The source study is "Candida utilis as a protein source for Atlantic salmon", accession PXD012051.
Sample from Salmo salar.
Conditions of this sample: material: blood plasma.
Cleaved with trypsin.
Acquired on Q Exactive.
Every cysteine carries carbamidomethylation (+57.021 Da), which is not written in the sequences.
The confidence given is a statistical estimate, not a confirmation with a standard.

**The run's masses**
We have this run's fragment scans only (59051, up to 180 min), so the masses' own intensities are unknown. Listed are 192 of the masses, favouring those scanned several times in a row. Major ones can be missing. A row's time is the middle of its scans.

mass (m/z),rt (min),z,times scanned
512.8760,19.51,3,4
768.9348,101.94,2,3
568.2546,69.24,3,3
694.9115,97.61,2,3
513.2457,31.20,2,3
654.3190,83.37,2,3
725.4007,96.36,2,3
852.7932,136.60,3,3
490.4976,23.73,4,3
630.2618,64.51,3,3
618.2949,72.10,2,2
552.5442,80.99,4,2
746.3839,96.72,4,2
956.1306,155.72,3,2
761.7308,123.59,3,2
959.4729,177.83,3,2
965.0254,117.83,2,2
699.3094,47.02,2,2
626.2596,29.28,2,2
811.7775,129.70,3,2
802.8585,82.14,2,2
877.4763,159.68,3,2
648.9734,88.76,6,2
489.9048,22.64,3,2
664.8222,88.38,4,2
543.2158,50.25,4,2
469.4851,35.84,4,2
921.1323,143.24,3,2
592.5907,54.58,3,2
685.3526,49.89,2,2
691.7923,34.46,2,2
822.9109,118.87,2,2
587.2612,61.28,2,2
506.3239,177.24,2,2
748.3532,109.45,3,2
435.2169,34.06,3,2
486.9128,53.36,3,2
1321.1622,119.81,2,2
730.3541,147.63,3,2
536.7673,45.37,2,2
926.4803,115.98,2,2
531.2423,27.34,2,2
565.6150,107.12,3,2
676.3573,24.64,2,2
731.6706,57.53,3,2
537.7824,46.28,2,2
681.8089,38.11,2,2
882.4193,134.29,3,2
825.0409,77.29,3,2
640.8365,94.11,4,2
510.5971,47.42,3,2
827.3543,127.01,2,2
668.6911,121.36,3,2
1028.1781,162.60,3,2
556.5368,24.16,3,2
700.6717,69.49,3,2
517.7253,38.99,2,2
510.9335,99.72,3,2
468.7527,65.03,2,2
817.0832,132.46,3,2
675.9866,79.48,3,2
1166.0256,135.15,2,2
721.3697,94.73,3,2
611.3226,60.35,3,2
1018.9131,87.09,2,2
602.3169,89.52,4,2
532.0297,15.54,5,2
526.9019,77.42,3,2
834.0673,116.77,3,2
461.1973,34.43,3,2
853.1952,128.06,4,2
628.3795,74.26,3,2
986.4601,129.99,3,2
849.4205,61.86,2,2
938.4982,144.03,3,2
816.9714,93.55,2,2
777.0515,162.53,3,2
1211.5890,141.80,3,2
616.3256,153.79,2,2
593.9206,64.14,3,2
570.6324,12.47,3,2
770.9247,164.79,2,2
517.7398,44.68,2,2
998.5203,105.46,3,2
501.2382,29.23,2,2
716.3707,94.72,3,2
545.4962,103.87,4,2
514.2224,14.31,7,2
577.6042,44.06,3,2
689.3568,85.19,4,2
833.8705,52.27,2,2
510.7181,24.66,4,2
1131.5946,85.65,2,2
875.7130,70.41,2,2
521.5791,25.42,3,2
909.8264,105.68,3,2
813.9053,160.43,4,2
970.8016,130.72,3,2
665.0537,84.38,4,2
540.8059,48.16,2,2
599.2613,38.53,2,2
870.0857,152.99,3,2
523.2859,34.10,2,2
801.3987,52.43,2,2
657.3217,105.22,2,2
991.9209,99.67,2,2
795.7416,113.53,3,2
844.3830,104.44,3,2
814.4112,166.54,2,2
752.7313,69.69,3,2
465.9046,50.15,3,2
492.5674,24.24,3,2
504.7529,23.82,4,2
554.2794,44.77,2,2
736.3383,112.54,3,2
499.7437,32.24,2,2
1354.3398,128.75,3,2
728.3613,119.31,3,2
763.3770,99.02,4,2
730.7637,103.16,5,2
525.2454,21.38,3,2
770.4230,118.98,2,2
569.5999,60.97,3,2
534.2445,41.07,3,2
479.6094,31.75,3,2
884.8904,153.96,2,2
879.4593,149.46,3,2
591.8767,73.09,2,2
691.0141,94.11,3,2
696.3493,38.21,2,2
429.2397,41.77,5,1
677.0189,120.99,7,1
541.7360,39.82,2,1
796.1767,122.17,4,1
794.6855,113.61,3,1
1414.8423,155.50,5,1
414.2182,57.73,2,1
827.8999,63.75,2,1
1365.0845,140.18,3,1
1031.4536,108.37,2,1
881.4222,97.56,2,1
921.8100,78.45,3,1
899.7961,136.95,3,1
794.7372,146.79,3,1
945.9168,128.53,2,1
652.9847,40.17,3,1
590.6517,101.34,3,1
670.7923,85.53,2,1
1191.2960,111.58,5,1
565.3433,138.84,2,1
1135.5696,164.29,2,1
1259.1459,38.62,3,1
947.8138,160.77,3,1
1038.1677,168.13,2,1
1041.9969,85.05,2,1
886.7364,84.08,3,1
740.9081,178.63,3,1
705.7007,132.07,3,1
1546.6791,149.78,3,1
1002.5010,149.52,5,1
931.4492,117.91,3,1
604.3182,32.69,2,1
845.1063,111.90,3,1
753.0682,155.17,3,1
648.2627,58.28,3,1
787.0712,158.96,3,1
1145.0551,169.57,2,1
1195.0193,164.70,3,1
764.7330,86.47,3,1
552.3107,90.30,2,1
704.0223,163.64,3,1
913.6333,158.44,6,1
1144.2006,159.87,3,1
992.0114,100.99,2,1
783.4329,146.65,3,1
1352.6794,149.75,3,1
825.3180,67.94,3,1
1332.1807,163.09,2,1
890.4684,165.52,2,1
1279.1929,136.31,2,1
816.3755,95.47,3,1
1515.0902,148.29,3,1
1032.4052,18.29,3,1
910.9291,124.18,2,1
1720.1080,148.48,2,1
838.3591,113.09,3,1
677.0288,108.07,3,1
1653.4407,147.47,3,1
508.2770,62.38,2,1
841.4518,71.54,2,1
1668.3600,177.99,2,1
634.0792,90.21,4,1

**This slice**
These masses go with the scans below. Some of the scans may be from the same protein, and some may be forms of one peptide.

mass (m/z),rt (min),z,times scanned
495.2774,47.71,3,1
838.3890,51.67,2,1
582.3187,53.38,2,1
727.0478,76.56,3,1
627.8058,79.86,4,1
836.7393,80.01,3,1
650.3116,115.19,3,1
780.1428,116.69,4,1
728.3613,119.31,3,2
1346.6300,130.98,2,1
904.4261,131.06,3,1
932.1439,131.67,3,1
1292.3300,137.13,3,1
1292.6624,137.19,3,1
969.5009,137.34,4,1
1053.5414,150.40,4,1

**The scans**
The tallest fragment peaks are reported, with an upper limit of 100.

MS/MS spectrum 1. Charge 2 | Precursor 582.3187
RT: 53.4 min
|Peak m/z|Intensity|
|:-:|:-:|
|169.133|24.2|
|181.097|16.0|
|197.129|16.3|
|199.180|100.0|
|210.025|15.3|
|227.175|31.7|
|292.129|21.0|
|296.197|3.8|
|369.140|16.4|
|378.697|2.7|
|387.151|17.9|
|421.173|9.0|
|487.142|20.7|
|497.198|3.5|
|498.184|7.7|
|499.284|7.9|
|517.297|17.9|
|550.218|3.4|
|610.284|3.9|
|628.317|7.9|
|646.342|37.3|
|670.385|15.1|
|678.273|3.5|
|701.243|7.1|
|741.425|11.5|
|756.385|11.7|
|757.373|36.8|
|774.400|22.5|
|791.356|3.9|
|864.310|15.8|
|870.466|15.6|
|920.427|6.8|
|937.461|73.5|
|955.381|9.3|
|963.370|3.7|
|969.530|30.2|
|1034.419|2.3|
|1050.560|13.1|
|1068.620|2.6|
Sequence: LLYQEEQLK
Estimated confidence: high
Alternatives: none in contention
Source protein: a variant or close relative of Alpha-2-macroglobulin isoform X1 (LOC106612540, A0ABM3FAX4)
Assignments: a2 199.18, b2 227.18, int(YQ) 292.13, int(QEE-H2O) 369.14, y6-H2O++ 378.70, int(QEE) 387.15, int(YQE) 421.17, y4-H2O 499.28, y4 517.30, int(YQEE) 550.22, y5 646.34, y6-H2O 756.39, y6-NH3 757.37, y6 774.40, y7-NH3 920.43, y7 937.46, y8 1050.56

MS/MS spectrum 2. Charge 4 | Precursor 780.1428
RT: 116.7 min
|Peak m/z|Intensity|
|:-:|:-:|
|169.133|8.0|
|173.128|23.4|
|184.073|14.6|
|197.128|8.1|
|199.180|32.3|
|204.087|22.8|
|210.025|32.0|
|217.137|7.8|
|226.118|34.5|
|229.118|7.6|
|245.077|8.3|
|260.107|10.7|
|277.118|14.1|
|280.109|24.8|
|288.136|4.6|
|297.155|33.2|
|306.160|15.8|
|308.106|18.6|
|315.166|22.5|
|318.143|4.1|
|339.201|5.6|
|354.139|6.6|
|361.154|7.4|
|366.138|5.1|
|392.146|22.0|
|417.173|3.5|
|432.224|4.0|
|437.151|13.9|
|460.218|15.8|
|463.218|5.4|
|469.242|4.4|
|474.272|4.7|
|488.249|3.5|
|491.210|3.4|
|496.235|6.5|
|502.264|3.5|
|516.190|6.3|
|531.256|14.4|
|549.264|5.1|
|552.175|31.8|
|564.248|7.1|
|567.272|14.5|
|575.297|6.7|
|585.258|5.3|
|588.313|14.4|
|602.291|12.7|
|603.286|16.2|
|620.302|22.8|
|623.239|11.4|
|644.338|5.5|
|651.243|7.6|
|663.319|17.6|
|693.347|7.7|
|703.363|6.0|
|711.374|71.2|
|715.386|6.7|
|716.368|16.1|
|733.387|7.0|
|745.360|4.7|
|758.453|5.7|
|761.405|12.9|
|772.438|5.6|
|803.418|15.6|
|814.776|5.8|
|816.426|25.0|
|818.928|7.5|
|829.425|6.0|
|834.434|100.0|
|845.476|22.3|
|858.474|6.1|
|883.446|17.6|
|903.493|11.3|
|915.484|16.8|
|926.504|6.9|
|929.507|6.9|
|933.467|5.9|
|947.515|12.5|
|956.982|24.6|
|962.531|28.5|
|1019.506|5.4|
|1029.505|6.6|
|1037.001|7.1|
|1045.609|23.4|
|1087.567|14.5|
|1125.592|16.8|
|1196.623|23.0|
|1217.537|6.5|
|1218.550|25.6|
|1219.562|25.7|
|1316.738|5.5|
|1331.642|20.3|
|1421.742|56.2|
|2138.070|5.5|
Sequence: ASFTNVIITVCFEDVPQAYKPGIAYEGK
Estimated confidence: fairly high
Alternatives: none in contention
Source protein: a variant or close relative of Alpha-2-macroglobulin isoform X1 (LOC106612540, A0ABM3FAX4)
Assignments: b3-H2O 288.14, int(PQA) 297.16, y3-H2O 315.17, int(PGIA) 339.20, int(TVC) 361.15, int(FED) 392.15, int(CFE) 437.15, int(PQAY) 460.22, int(FEDV) 491.21, y4 496.24, int(PGIAY) 502.26, y5-H2O 549.26, int(CFED) 552.18, y5 567.27, int(PQAYK) 588.31, b6-H2O 602.29, b6 620.30, y13++ 711.37, b7-H2O 715.39, b7-NH3 716.37, b7 733.39, y8-H2O 816.43, y8 834.43, b9-H2O 929.51, b9 947.52, y9 962.53, y10 1125.59, y11 1196.62, y13 1421.74

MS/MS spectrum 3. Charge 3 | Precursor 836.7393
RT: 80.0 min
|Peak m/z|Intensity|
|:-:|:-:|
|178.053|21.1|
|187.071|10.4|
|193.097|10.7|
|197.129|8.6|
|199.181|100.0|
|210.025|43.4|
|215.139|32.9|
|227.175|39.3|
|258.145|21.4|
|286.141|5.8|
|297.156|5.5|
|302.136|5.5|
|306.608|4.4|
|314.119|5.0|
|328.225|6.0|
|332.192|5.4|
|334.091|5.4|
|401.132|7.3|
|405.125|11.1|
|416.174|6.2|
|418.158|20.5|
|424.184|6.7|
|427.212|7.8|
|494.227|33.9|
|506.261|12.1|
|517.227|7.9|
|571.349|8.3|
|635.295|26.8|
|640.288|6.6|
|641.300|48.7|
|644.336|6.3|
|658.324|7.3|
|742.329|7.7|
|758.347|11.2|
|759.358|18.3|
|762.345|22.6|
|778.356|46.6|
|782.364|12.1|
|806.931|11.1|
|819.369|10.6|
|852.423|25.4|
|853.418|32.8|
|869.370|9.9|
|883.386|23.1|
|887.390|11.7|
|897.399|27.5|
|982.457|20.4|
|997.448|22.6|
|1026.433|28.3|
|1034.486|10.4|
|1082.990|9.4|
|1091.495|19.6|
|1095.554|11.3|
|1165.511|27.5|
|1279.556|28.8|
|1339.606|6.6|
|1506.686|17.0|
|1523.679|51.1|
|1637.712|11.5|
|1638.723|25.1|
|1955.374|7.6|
Sequence: ILTNSDVKNPFNCNLHFSMEK
Estimated confidence: high
Alternatives: none in contention
Source protein: a variant or close relative of Alpha-2-macroglobulin isoform X1 (LOC106612540, A0ABM3FAX4)
Assignments: int(LT-H2O) 197.13, a2 199.18, int(LT) 215.14, b2 227.18, y2-H2O 258.15, int(SDV) 302.14, b3 328.23, int(TNSD) 418.16, y4 494.23, y10++ 640.29, y5 641.30, b6 644.34, y12++ 762.35, y6 778.36, y13++ 819.37, y9 1165.51, y10 1279.56, y12 1523.68, y13 1637.71

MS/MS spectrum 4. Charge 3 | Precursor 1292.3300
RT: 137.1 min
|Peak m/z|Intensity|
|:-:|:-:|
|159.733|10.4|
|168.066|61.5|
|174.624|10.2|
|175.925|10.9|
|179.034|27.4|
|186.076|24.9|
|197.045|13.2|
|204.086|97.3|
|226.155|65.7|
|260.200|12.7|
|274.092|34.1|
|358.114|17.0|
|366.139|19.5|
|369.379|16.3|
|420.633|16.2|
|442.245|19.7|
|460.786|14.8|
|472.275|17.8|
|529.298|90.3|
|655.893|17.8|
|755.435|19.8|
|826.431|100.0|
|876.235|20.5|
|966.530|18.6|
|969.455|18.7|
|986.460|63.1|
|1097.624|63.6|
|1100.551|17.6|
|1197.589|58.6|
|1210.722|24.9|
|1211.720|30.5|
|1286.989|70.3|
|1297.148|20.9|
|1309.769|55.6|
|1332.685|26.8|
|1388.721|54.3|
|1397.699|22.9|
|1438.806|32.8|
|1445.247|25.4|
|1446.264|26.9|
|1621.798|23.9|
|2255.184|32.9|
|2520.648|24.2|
Sequence: GRIDTIVQTLLVEAEGTQETVSHNALLCPAEGPVEK
Estimated confidence: fairly high
Alternatives: none in contention
Source protein: a variant or close relative of Alpha-2-macroglobulin isoform X1 (LOC106612540, A0ABM3FAX4)
Assignments: b4 442.25, y4 472.28, y5 529.30, b7 755.44, y8 826.43, b9-H2O 966.53, y9 986.46, b10 1097.62, b11 1210.72, b11 13C 1211.72, b12 1309.77, b26++ 1388.72, y13 1397.70, b13 1438.81, b27++ 1445.25, y15 1621.80

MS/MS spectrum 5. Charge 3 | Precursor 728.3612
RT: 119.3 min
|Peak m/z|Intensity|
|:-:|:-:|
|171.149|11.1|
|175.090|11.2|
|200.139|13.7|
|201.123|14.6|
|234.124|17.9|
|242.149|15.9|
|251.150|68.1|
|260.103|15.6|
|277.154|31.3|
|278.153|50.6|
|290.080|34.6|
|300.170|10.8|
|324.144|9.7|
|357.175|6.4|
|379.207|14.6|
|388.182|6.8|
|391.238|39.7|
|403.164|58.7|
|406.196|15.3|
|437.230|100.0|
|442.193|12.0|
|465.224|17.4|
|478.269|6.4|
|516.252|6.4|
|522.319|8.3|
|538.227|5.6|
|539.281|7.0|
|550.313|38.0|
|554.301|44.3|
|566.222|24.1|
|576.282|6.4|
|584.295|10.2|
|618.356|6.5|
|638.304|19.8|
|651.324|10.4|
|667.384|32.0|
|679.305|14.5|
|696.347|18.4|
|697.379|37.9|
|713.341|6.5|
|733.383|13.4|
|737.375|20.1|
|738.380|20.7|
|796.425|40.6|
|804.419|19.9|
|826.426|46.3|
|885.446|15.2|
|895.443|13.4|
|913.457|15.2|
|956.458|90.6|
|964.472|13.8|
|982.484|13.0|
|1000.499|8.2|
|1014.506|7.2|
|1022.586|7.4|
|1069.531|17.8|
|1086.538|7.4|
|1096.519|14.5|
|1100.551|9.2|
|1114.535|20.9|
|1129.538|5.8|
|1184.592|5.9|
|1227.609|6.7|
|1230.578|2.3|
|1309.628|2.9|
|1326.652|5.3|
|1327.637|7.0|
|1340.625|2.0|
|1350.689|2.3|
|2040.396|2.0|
Sequence: LHWLFESSNICELYLMK
Estimated confidence: high
Alternatives: none in contention
Source protein: a variant or close relative of Alpha-2-macroglobulin isoform X1 (LOC106612540, A0ABM3FAX4)
Assignments: b2 251.15, int(LY) 277.15, y2 278.15, int(CE) 290.08, int(WL) 300.17, int(HW) 324.14, y3 391.24, int(ICE) 403.16, int(ELY) 406.20, b3 437.23, int(ICEL) 516.25, a4 522.32, b4 550.31, y4 554.30, int(WLFE) 576.28, int(HWLF) 584.30, y5 667.38, b5 697.38, y6 796.43, b6 826.43, b7-H2O 895.44, b7 913.46, y7 956.46, b8-H2O 982.48, b8 1000.50, y8 1069.53, a9 1086.54, b9-H2O 1096.52, b9 1114.54, b10 1227.61, y11-NH3 1340.63

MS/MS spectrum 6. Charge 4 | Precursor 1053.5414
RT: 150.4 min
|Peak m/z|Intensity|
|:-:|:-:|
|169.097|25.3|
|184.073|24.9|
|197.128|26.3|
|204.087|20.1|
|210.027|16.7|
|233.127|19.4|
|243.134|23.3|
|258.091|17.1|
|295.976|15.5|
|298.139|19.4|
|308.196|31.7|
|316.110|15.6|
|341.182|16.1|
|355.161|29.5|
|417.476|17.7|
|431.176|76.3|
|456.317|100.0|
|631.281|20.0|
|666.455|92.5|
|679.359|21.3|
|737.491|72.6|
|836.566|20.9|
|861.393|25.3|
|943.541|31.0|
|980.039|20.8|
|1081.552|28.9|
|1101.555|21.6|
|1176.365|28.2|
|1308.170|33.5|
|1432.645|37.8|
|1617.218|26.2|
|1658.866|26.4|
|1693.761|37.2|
Sequence: LSGYSYRVEDFDPYPCLPYPPIIEEELEVAPLPVLK selected as M+3
Estimated confidence: low
Alternatives: none in contention
Source protein: a variant or close relative of Alpha-2-macroglobulin isoform X1 (LOC106612540, A0ABM3FAX4), if the peptide is right
Assignments: int(PPI) 308.20, y4 456.32, y6 666.46, y7 737.49, y8 836.57, y17++ 943.54, b12 1432.65

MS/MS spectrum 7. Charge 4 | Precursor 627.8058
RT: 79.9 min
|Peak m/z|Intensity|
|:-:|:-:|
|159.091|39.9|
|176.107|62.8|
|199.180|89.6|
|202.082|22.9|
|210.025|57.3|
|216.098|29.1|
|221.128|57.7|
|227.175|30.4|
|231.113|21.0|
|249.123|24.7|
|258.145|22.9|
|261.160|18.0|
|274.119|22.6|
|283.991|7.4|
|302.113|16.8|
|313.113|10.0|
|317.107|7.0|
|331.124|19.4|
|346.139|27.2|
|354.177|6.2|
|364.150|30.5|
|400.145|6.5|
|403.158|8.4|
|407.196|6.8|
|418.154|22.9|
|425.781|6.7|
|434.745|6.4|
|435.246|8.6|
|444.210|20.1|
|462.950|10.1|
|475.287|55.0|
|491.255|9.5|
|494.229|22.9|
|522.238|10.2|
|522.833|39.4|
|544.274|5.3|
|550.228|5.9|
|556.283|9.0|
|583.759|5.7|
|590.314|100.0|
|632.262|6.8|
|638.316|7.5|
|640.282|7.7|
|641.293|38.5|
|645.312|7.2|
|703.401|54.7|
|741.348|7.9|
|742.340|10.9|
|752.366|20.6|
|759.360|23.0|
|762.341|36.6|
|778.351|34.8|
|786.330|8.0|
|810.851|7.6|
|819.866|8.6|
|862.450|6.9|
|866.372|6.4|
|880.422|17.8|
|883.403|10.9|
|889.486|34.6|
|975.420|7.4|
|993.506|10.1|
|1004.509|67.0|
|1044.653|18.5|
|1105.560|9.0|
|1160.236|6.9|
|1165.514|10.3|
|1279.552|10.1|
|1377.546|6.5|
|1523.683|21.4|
Same neutral mass as scan 3, at another charge and at about the same time. The peaks in common include that scan's y4, y5, y6, y9, y10, y10++, y12 and y12++.
Sequence: ILTNSDVKNPFNCNLHFSMEK
Estimated confidence: high
Alternatives: none in contention
Source protein: a variant or close relative of Alpha-2-macroglobulin isoform X1 (LOC106612540, A0ABM3FAX4)
Assignments: a2 199.18, b2 227.18, y2-H2O 258.15, int(NSD) 317.11, y3 407.20, int(TNSD) 418.15, y4 494.23, y10++ 640.28, y5 641.29, b13++ 752.37, y12++ 762.34, y6 778.35, y13-NH3++ 810.85, y14++ 883.40, y9 1165.51, y10 1279.55, y12 1523.68

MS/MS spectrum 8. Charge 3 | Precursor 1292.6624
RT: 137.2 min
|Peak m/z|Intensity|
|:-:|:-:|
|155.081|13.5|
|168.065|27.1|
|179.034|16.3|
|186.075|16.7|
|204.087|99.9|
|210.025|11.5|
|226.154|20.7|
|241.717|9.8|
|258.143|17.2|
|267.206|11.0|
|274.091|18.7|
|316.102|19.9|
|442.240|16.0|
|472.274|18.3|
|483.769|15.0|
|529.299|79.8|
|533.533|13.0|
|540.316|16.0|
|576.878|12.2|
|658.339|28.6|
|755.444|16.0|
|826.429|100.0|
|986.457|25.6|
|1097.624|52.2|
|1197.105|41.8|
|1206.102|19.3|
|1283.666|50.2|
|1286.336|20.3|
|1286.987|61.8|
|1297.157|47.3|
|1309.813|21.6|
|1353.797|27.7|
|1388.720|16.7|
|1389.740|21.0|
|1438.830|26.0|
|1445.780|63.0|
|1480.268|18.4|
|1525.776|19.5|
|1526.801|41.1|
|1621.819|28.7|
Against scan 4, the neutral mass is about 1.00 Da heavier. Recurring here: scan 4's b4, b7, b10, b13, y4, y5, y8 and y9.
Sequence: GRIDTIVQTLLVEAEGTQETVSHN[+0.9840]ALLCPAEGPVEK
Estimated confidence: medium
Alternatives: GRIDTIVQTLLVEAEGTQ[+0.9840]ETVSHNALLCPAEGPVEK, very low
Source protein: a variant or close relative of Alpha-2-macroglobulin isoform X1 (LOC106612540, A0ABM3FAX4)
Assignments (top candidate): int(GP) 155.08, y2-H2O 258.14, b4 442.24, y4 472.27, b9-H2O++ 483.77, y5 529.30, b10-H2O++ 540.32, y6 658.34, b7 755.44, y8 826.43, y9 986.46, b10 1097.62, y12 1283.67, prec-NH3+++ 1286.99, b24++ 1297.16, b13 1438.83, b27++ 1445.78, b28++ 1525.78

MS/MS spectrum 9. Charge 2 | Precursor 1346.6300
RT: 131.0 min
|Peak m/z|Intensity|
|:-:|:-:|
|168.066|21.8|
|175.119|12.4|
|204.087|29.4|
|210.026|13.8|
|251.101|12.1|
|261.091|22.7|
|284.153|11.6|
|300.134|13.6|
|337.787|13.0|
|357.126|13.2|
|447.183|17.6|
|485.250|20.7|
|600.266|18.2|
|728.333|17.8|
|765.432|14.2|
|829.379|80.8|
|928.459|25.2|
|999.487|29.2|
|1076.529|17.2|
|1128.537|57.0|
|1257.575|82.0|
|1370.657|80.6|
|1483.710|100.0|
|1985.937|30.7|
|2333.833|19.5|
Sequence: VSMEMEGGSSTILLEEAVTQDFYR
Estimated confidence: fairly high
Alternatives: none in contention
Source protein: a variant or close relative of Alpha-2-macroglobulin isoform X1 (LOC106612540, A0ABM3FAX4)
Assignments: y1 175.12, int(ME) 261.09, b3-H2O 300.13, b4 447.18, y3 485.25, y5 728.33, y6 829.38, y7 928.46, y8 999.49, y9 1128.54, y10 1257.58, y11 1370.66

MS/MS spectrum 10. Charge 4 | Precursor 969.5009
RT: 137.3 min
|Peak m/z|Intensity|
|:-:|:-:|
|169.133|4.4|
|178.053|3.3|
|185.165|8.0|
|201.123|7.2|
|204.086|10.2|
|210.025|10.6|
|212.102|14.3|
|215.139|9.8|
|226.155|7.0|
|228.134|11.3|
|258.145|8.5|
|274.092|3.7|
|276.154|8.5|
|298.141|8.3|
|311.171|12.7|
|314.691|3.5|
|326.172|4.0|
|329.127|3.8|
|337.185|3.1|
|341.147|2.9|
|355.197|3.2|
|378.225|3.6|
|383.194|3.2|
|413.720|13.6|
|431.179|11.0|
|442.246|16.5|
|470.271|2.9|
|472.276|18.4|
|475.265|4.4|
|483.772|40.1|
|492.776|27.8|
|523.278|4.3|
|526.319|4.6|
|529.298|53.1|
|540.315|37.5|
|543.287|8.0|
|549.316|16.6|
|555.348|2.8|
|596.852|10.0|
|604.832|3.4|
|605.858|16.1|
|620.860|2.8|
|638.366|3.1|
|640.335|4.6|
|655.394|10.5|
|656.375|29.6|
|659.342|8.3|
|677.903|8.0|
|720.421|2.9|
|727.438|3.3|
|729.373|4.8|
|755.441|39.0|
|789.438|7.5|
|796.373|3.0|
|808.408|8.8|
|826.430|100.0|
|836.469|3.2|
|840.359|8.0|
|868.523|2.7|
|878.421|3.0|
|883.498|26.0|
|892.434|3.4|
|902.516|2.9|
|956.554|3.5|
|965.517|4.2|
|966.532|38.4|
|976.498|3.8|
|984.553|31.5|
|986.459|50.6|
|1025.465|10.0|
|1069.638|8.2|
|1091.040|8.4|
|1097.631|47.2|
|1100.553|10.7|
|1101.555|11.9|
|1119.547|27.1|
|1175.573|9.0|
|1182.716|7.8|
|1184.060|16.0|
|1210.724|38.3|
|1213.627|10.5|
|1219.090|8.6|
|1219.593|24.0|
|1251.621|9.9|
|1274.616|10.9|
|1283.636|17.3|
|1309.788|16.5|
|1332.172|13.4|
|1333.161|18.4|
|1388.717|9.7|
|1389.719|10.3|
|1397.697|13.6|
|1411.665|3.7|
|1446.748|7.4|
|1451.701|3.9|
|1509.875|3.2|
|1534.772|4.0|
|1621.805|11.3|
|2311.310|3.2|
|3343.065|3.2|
The same neutral mass as scan 4, in a different charge state and at about the same time. Recurring here: scan 4's b12, b26++, y4, y5, y8, y9, y13 and y15.
Sequence: GRIDTIVQTLLVEAEGTQETVSHNALLCPAEGPVEK
Estimated confidence: high
Alternatives: none in contention
Source protein: a variant or close relative of Alpha-2-macroglobulin isoform X1 (LOC106612540, A0ABM3FAX4)
Assignments: int(TV) 201.12, int(TI) 215.14, int(VQ) 228.13, y2-H2O 258.15, y2 276.15, int(PAE) 298.14, int(PVE) 326.17, int(CPA) 329.13, b7++ 378.23, int(EGPV) 383.19, y8++ 413.72, b4 442.25, y4 472.28, b9-H2O++ 483.77, b9++ 492.78, y5 529.30, b10-H2O++ 540.32, b5 543.29, b10++ 549.32, b11-H2O++ 596.85, b11++ 605.86, b6-H2O 638.37, y6-H2O 640.34, b12++ 655.39, b6 656.38, y7 729.37, b7 755.44, y8-H2O 808.41, y8 826.43, b8 883.50, a9 956.55, b9-H2O 966.53, b9 984.55, y9 986.46, a10 1069.64, b10 1097.63, a11 1182.72, b11 1210.72, y23++ 1219.09, y23++ 13C 1219.59, y24-H2O++ 1274.62, b12 1309.79, b25++ 1332.17, y25++ 1333.16, b26++ 1388.72, y13 1397.70, b14 1509.88, y14 1534.77, y15 1621.81

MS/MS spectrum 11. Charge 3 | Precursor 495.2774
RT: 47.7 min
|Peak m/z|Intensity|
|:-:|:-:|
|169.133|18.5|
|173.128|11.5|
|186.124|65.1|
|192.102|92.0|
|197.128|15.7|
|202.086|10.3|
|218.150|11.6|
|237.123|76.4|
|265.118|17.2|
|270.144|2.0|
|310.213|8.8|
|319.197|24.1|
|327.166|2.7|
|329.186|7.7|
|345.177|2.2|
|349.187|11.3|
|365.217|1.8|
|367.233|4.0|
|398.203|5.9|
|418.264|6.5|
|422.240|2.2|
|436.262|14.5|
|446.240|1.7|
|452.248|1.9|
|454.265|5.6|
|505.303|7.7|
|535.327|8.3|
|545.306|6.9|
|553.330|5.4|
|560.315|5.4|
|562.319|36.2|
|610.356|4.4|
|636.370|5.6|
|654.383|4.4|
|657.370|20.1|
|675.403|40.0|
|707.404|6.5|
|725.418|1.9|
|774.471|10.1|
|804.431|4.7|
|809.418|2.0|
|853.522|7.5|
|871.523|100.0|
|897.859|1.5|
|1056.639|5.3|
Sequence: YTYGKPVLGSVTAK
Estimated confidence: high
Alternatives: none in contention
Source protein: Alpha-2-macroglobulin isoform X1 (LOC106612540, A0ABM3FAX4)
Assignments: int(PV-CO) 169.13, int(GK) 186.12, int(PV) 197.13, y2 218.15, a2 237.12, b2 265.12, int(PVL) 310.21, y3 319.20, int(GSVT) 345.18, int(YGK) 349.19, int(PVLG) 367.23, y4 418.26, y9++ 436.26, int(YGKP) 446.24, int(PVLGS) 454.27, y5 505.30, int(PVLGSV) 553.33, y6 562.32, y12++ 610.36, y7 675.40, y8 774.47, b7 809.42, y9 871.52, y11 1056.64

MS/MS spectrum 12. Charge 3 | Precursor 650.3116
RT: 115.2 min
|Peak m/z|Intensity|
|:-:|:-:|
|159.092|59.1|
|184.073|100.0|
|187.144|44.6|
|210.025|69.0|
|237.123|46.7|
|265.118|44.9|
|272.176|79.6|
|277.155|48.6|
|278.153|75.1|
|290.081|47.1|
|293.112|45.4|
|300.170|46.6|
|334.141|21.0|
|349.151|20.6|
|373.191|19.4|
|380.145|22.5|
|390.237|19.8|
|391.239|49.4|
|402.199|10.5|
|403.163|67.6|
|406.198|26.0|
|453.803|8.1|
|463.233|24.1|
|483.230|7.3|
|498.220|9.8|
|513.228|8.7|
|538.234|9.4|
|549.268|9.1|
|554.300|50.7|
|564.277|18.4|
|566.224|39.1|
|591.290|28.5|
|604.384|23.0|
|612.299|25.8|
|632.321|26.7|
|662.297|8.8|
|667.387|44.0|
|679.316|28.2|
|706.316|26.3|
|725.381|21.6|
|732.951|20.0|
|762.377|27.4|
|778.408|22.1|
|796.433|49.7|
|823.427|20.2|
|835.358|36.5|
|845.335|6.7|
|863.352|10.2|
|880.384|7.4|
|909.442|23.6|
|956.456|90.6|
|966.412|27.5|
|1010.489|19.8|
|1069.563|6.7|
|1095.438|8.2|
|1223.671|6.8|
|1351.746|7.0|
Sequence: WLYESSNICELYLMK
Estimated confidence: high
Alternatives: none in contention
Source protein: Alpha-2-macroglobulin isoform X1 (LOC106612540, A0ABM3FAX4)
Assignments: Imm-W 159.09, a2 272.18, y2 278.15, b2 300.17, int(YES) 380.15, int(LYL) 390.24, y3 391.24, int(SSNI) 402.20, int(ICE) 403.16, int(LYE) 406.20, b3 463.23, y4 554.30, int(CELY) 566.22, y5 667.39, b5 679.32, y6-H2O 778.41, y6 796.43, b7-NH3 863.35, b7 880.38, y7 956.46

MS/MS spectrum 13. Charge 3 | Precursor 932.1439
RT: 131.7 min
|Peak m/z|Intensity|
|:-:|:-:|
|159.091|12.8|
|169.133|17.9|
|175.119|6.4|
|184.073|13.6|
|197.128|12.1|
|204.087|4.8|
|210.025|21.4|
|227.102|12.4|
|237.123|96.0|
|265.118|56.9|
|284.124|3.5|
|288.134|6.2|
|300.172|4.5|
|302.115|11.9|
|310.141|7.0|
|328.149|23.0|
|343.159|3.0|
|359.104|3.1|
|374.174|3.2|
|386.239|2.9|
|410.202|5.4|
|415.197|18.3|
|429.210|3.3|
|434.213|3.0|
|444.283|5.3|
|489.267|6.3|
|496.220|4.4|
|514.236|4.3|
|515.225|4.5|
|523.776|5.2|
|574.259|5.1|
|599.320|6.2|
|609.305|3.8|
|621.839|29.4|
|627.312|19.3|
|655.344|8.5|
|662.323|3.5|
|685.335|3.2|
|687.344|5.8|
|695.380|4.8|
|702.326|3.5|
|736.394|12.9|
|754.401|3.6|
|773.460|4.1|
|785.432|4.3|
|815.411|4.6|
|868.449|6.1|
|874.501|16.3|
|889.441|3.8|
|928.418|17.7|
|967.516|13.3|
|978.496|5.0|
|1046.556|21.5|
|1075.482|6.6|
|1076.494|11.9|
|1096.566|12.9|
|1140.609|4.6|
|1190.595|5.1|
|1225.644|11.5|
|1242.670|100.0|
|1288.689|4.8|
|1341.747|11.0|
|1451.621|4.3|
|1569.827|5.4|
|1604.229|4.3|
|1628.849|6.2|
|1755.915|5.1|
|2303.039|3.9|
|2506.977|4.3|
Sequence: TYFPETWIWDLVPVGDTGKVNVEK selected as M+1
Estimated confidence: fairly high
Alternatives: none in contention
Source protein: a variant or close relative of Alpha-2-macroglobulin isoform X1 (LOC106612540, A0ABM3FAX4)
Assignments: Imm-W 159.09, int(VP-CO) 169.13, int(VP) 197.13, int(PE) 227.10, a2 237.12, b2 265.12, int(TW) 288.13, int(WI) 300.17, int(WD) 302.12, int(PET-H2O) 310.14, int(PET) 328.15, int(NVE) 343.16, int(FPE) 374.17, int(TGKV) 386.24, int(IWD) 415.20, y4 489.27, y10++ 523.78, y12++ 621.84, int(PETWI) 627.31, y7 773.46, y15++ 785.43, y8 874.50, y10 1046.56, y12-NH3 1225.64, y12 1242.67, y13 1341.75, y15 1569.83, y16 1755.92

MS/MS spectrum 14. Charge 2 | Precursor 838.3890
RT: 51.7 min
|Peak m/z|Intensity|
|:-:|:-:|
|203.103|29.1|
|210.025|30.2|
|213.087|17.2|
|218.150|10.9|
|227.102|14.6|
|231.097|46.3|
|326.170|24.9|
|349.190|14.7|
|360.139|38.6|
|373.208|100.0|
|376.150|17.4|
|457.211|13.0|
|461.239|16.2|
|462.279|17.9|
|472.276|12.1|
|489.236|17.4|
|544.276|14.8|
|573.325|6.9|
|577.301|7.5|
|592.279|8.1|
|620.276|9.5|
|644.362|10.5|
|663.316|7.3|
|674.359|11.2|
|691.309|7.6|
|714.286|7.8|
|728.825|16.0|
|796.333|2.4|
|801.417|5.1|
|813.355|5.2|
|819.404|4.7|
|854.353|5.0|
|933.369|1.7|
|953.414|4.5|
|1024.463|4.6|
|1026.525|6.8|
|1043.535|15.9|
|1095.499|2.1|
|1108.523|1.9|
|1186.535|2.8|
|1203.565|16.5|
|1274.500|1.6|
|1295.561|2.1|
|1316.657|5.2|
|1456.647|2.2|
Sequence: TEELCGNEVATVPEK
Estimated confidence: fairly high
Alternatives: none in contention
Source protein: a variant or close relative of Alpha-2-macroglobulin isoform X1 (LOC106612540, A0ABM3FAX4)
Assignments: a2 203.10, b2-H2O 213.09, int(PE) 227.10, b2 231.10, int(VPE) 326.17, b3 360.14, y3 373.21, y4 472.28, y5 573.33, y6 644.36, b8 933.37, y10 1043.54, y11-NH3 1186.54, y11 1203.57, y12 1316.66

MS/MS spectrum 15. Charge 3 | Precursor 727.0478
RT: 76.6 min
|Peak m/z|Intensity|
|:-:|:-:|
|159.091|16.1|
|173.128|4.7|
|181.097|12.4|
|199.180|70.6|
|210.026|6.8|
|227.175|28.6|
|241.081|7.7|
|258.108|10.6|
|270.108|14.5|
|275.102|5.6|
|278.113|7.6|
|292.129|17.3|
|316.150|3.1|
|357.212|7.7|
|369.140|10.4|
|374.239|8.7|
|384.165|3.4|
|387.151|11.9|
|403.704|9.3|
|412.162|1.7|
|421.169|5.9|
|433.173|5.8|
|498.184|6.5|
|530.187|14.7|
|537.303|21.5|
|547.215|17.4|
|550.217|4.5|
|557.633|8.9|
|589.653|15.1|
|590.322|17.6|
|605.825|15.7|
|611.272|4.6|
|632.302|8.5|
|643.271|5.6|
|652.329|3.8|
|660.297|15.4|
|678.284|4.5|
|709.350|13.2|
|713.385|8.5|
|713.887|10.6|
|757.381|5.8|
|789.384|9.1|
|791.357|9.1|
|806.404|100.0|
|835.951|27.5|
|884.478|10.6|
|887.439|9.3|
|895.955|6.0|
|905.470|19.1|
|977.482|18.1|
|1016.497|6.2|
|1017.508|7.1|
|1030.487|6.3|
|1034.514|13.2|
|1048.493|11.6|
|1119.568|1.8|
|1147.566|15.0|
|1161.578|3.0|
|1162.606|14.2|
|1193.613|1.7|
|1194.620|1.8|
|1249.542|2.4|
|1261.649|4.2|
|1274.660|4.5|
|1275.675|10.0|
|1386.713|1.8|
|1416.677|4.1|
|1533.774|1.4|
Sequence: LLYQEEQLKEVPGDYNIK
Estimated confidence: high
Alternatives: none in contention
Source protein: a variant or close relative of Alpha-2-macroglobulin isoform X1 (LOC106612540, A0ABM3FAX4)
Assignments: a2 199.18, b2 227.18, int(QE) 258.11, int(PGD) 270.11, int(YN) 278.11, int(YQ) 292.13, y3-NH3 357.21, int(QEE-H2O) 369.14, y3 374.24, int(QEE) 387.15, y7++ 403.70, int(YQE) 421.17, int(PGDY) 433.17, y4 537.30, int(PGDYN) 547.22, int(YQEE) 550.22, y5 652.33, int(PGDYNI) 660.30, y6 709.35, y7 806.40, y8 905.47, y9-H2O 1016.50, y9-H2O 13C 1017.51, y9 1034.51, y10 1162.61, b10 1274.66, y12-NH3 1386.71

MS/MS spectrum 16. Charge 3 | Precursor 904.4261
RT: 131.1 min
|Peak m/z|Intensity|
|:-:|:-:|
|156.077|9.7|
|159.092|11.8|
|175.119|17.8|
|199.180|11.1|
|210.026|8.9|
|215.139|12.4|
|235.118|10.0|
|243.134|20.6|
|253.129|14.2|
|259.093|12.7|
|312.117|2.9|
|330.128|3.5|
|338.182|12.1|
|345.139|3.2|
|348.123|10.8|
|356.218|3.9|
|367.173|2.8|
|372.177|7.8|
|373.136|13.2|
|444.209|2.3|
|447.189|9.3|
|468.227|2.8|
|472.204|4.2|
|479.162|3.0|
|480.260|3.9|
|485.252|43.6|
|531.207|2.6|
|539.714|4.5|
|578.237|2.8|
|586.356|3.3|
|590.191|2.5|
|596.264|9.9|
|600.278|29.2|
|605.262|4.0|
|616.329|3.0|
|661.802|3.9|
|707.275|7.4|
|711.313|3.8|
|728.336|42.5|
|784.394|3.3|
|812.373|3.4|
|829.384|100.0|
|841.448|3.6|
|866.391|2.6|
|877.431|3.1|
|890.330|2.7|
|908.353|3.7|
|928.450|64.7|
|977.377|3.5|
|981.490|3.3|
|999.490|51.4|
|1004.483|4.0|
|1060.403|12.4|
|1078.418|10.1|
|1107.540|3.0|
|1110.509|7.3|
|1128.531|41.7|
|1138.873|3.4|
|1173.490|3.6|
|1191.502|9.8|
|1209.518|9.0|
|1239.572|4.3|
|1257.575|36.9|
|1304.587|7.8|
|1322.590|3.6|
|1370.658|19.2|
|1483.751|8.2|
Sequence: VSMEM[+15.9949]EGGSSTILLEEAVTQDFYR selected as M+3
Estimated confidence: fairly high
Alternatives: VSM[+15.9949]EMEGGSSTILLEEAVTQDFYR selected as M+3, very low
Source protein: a variant or close relative of Alpha-2-macroglobulin isoform X1 (LOC106612540, A0ABM3FAX4)
Assignments (top candidate): y1 175.12, int(TI) 215.14, int(LE) 243.13, int(EE) 259.09, int(EEA-H2O) 312.12, int(EEA) 330.13, y2 338.18, int(TQD) 345.14, int(SME) 348.12, int(LLE) 356.22, int(LEE) 372.18, int(VTQD) 444.21, b4 447.19, y3-NH3 468.23, y3 485.25, y4 600.28, y5-NH3 711.31, y5 728.34, y6 829.38, y7 928.45, y8 999.49, y9 1128.53, y10-H2O 1239.57, y10 1257.58, y11 1370.66, y12 1483.75

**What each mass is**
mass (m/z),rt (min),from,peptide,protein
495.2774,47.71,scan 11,YTYGKPVLGSVTAK,Alpha-2-macroglobulin isoform X1 (A0ABM3FAX4)
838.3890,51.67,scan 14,TEELCGNEVATVPEK,a variant or close relative of Alpha-2-macroglobulin isoform X1 (A0ABM3FAX4)
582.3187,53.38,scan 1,LLYQEEQLK,a variant or close relative of Alpha-2-macroglobulin isoform X1 (A0ABM3FAX4)
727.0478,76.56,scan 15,LLYQEEQLKEVPGDYNIK,a variant or close relative of Alpha-2-macroglobulin isoform X1 (A0ABM3FAX4)
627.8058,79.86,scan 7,ILTNSDVKNPFNCNLHFSMEK,a variant or close relative of Alpha-2-macroglobulin isoform X1 (A0ABM3FAX4)
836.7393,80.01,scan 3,ILTNSDVKNPFNCNLHFSMEK,a variant or close relative of Alpha-2-macroglobulin isoform X1 (A0ABM3FAX4)
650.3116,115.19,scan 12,WLYESSNICELYLMK,Alpha-2-macroglobulin isoform X1 (A0ABM3FAX4)
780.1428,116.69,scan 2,ASFTNVIITVCFEDVPQAYKPGIAYEGK,a variant or close relative of Alpha-2-macroglobulin isoform X1 (A0ABM3FAX4)
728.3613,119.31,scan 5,LHWLFESSNICELYLMK,a variant or close relative of Alpha-2-macroglobulin isoform X1 (A0ABM3FAX4)
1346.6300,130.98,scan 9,VSMEMEGGSSTILLEEAVTQDFYR,a variant or close relative of Alpha-2-macroglobulin isoform X1 (A0ABM3FAX4)
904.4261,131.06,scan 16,VSMEM[+15.9949]EGGSSTILLEEAVTQDFYR selected as M+3 (site uncertain),a variant or close relative of Alpha-2-macroglobulin isoform X1 (A0ABM3FAX4)
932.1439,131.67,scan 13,TYFPETWIWDLVPVGDTGKVNVEK selected as M+1,a variant or close relative of Alpha-2-macroglobulin isoform X1 (A0ABM3FAX4)
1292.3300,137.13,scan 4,GRIDTIVQTLLVEAEGTQETVSHNALLCPAEGPVEK,a variant or close relative of Alpha-2-macroglobulin isoform X1 (A0ABM3FAX4)
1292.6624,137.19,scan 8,GRIDTIVQTLLVEAEGTQETVSHN[+0.9840]ALLCPAEGPVEK (site uncertain),a variant or close relative of Alpha-2-macroglobulin isoform X1 (A0ABM3FAX4)
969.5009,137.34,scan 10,GRIDTIVQTLLVEAEGTQETVSHNALLCPAEGPVEK,a variant or close relative of Alpha-2-macroglobulin isoform X1 (A0ABM3FAX4)
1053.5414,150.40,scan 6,LSGYSYRVEDFDPYPCLPYPPIIEEELEVAPLPVLK selected as M+3 (uncertain),"a variant or close relative of Alpha-2-macroglobulin isoform X1 (A0ABM3FAX4), if the peptide is right"

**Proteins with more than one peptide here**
- Scans 1, 2, 3, 4, 5, 7, 8, 9, 10, 11, 12, 13, 14, 15 and 16: 11 peptides of Alpha-2-macroglobulin isoform X1 (LOC106612540, A0ABM3FAX4) or of its close relatives. Scan 6 may belong here too.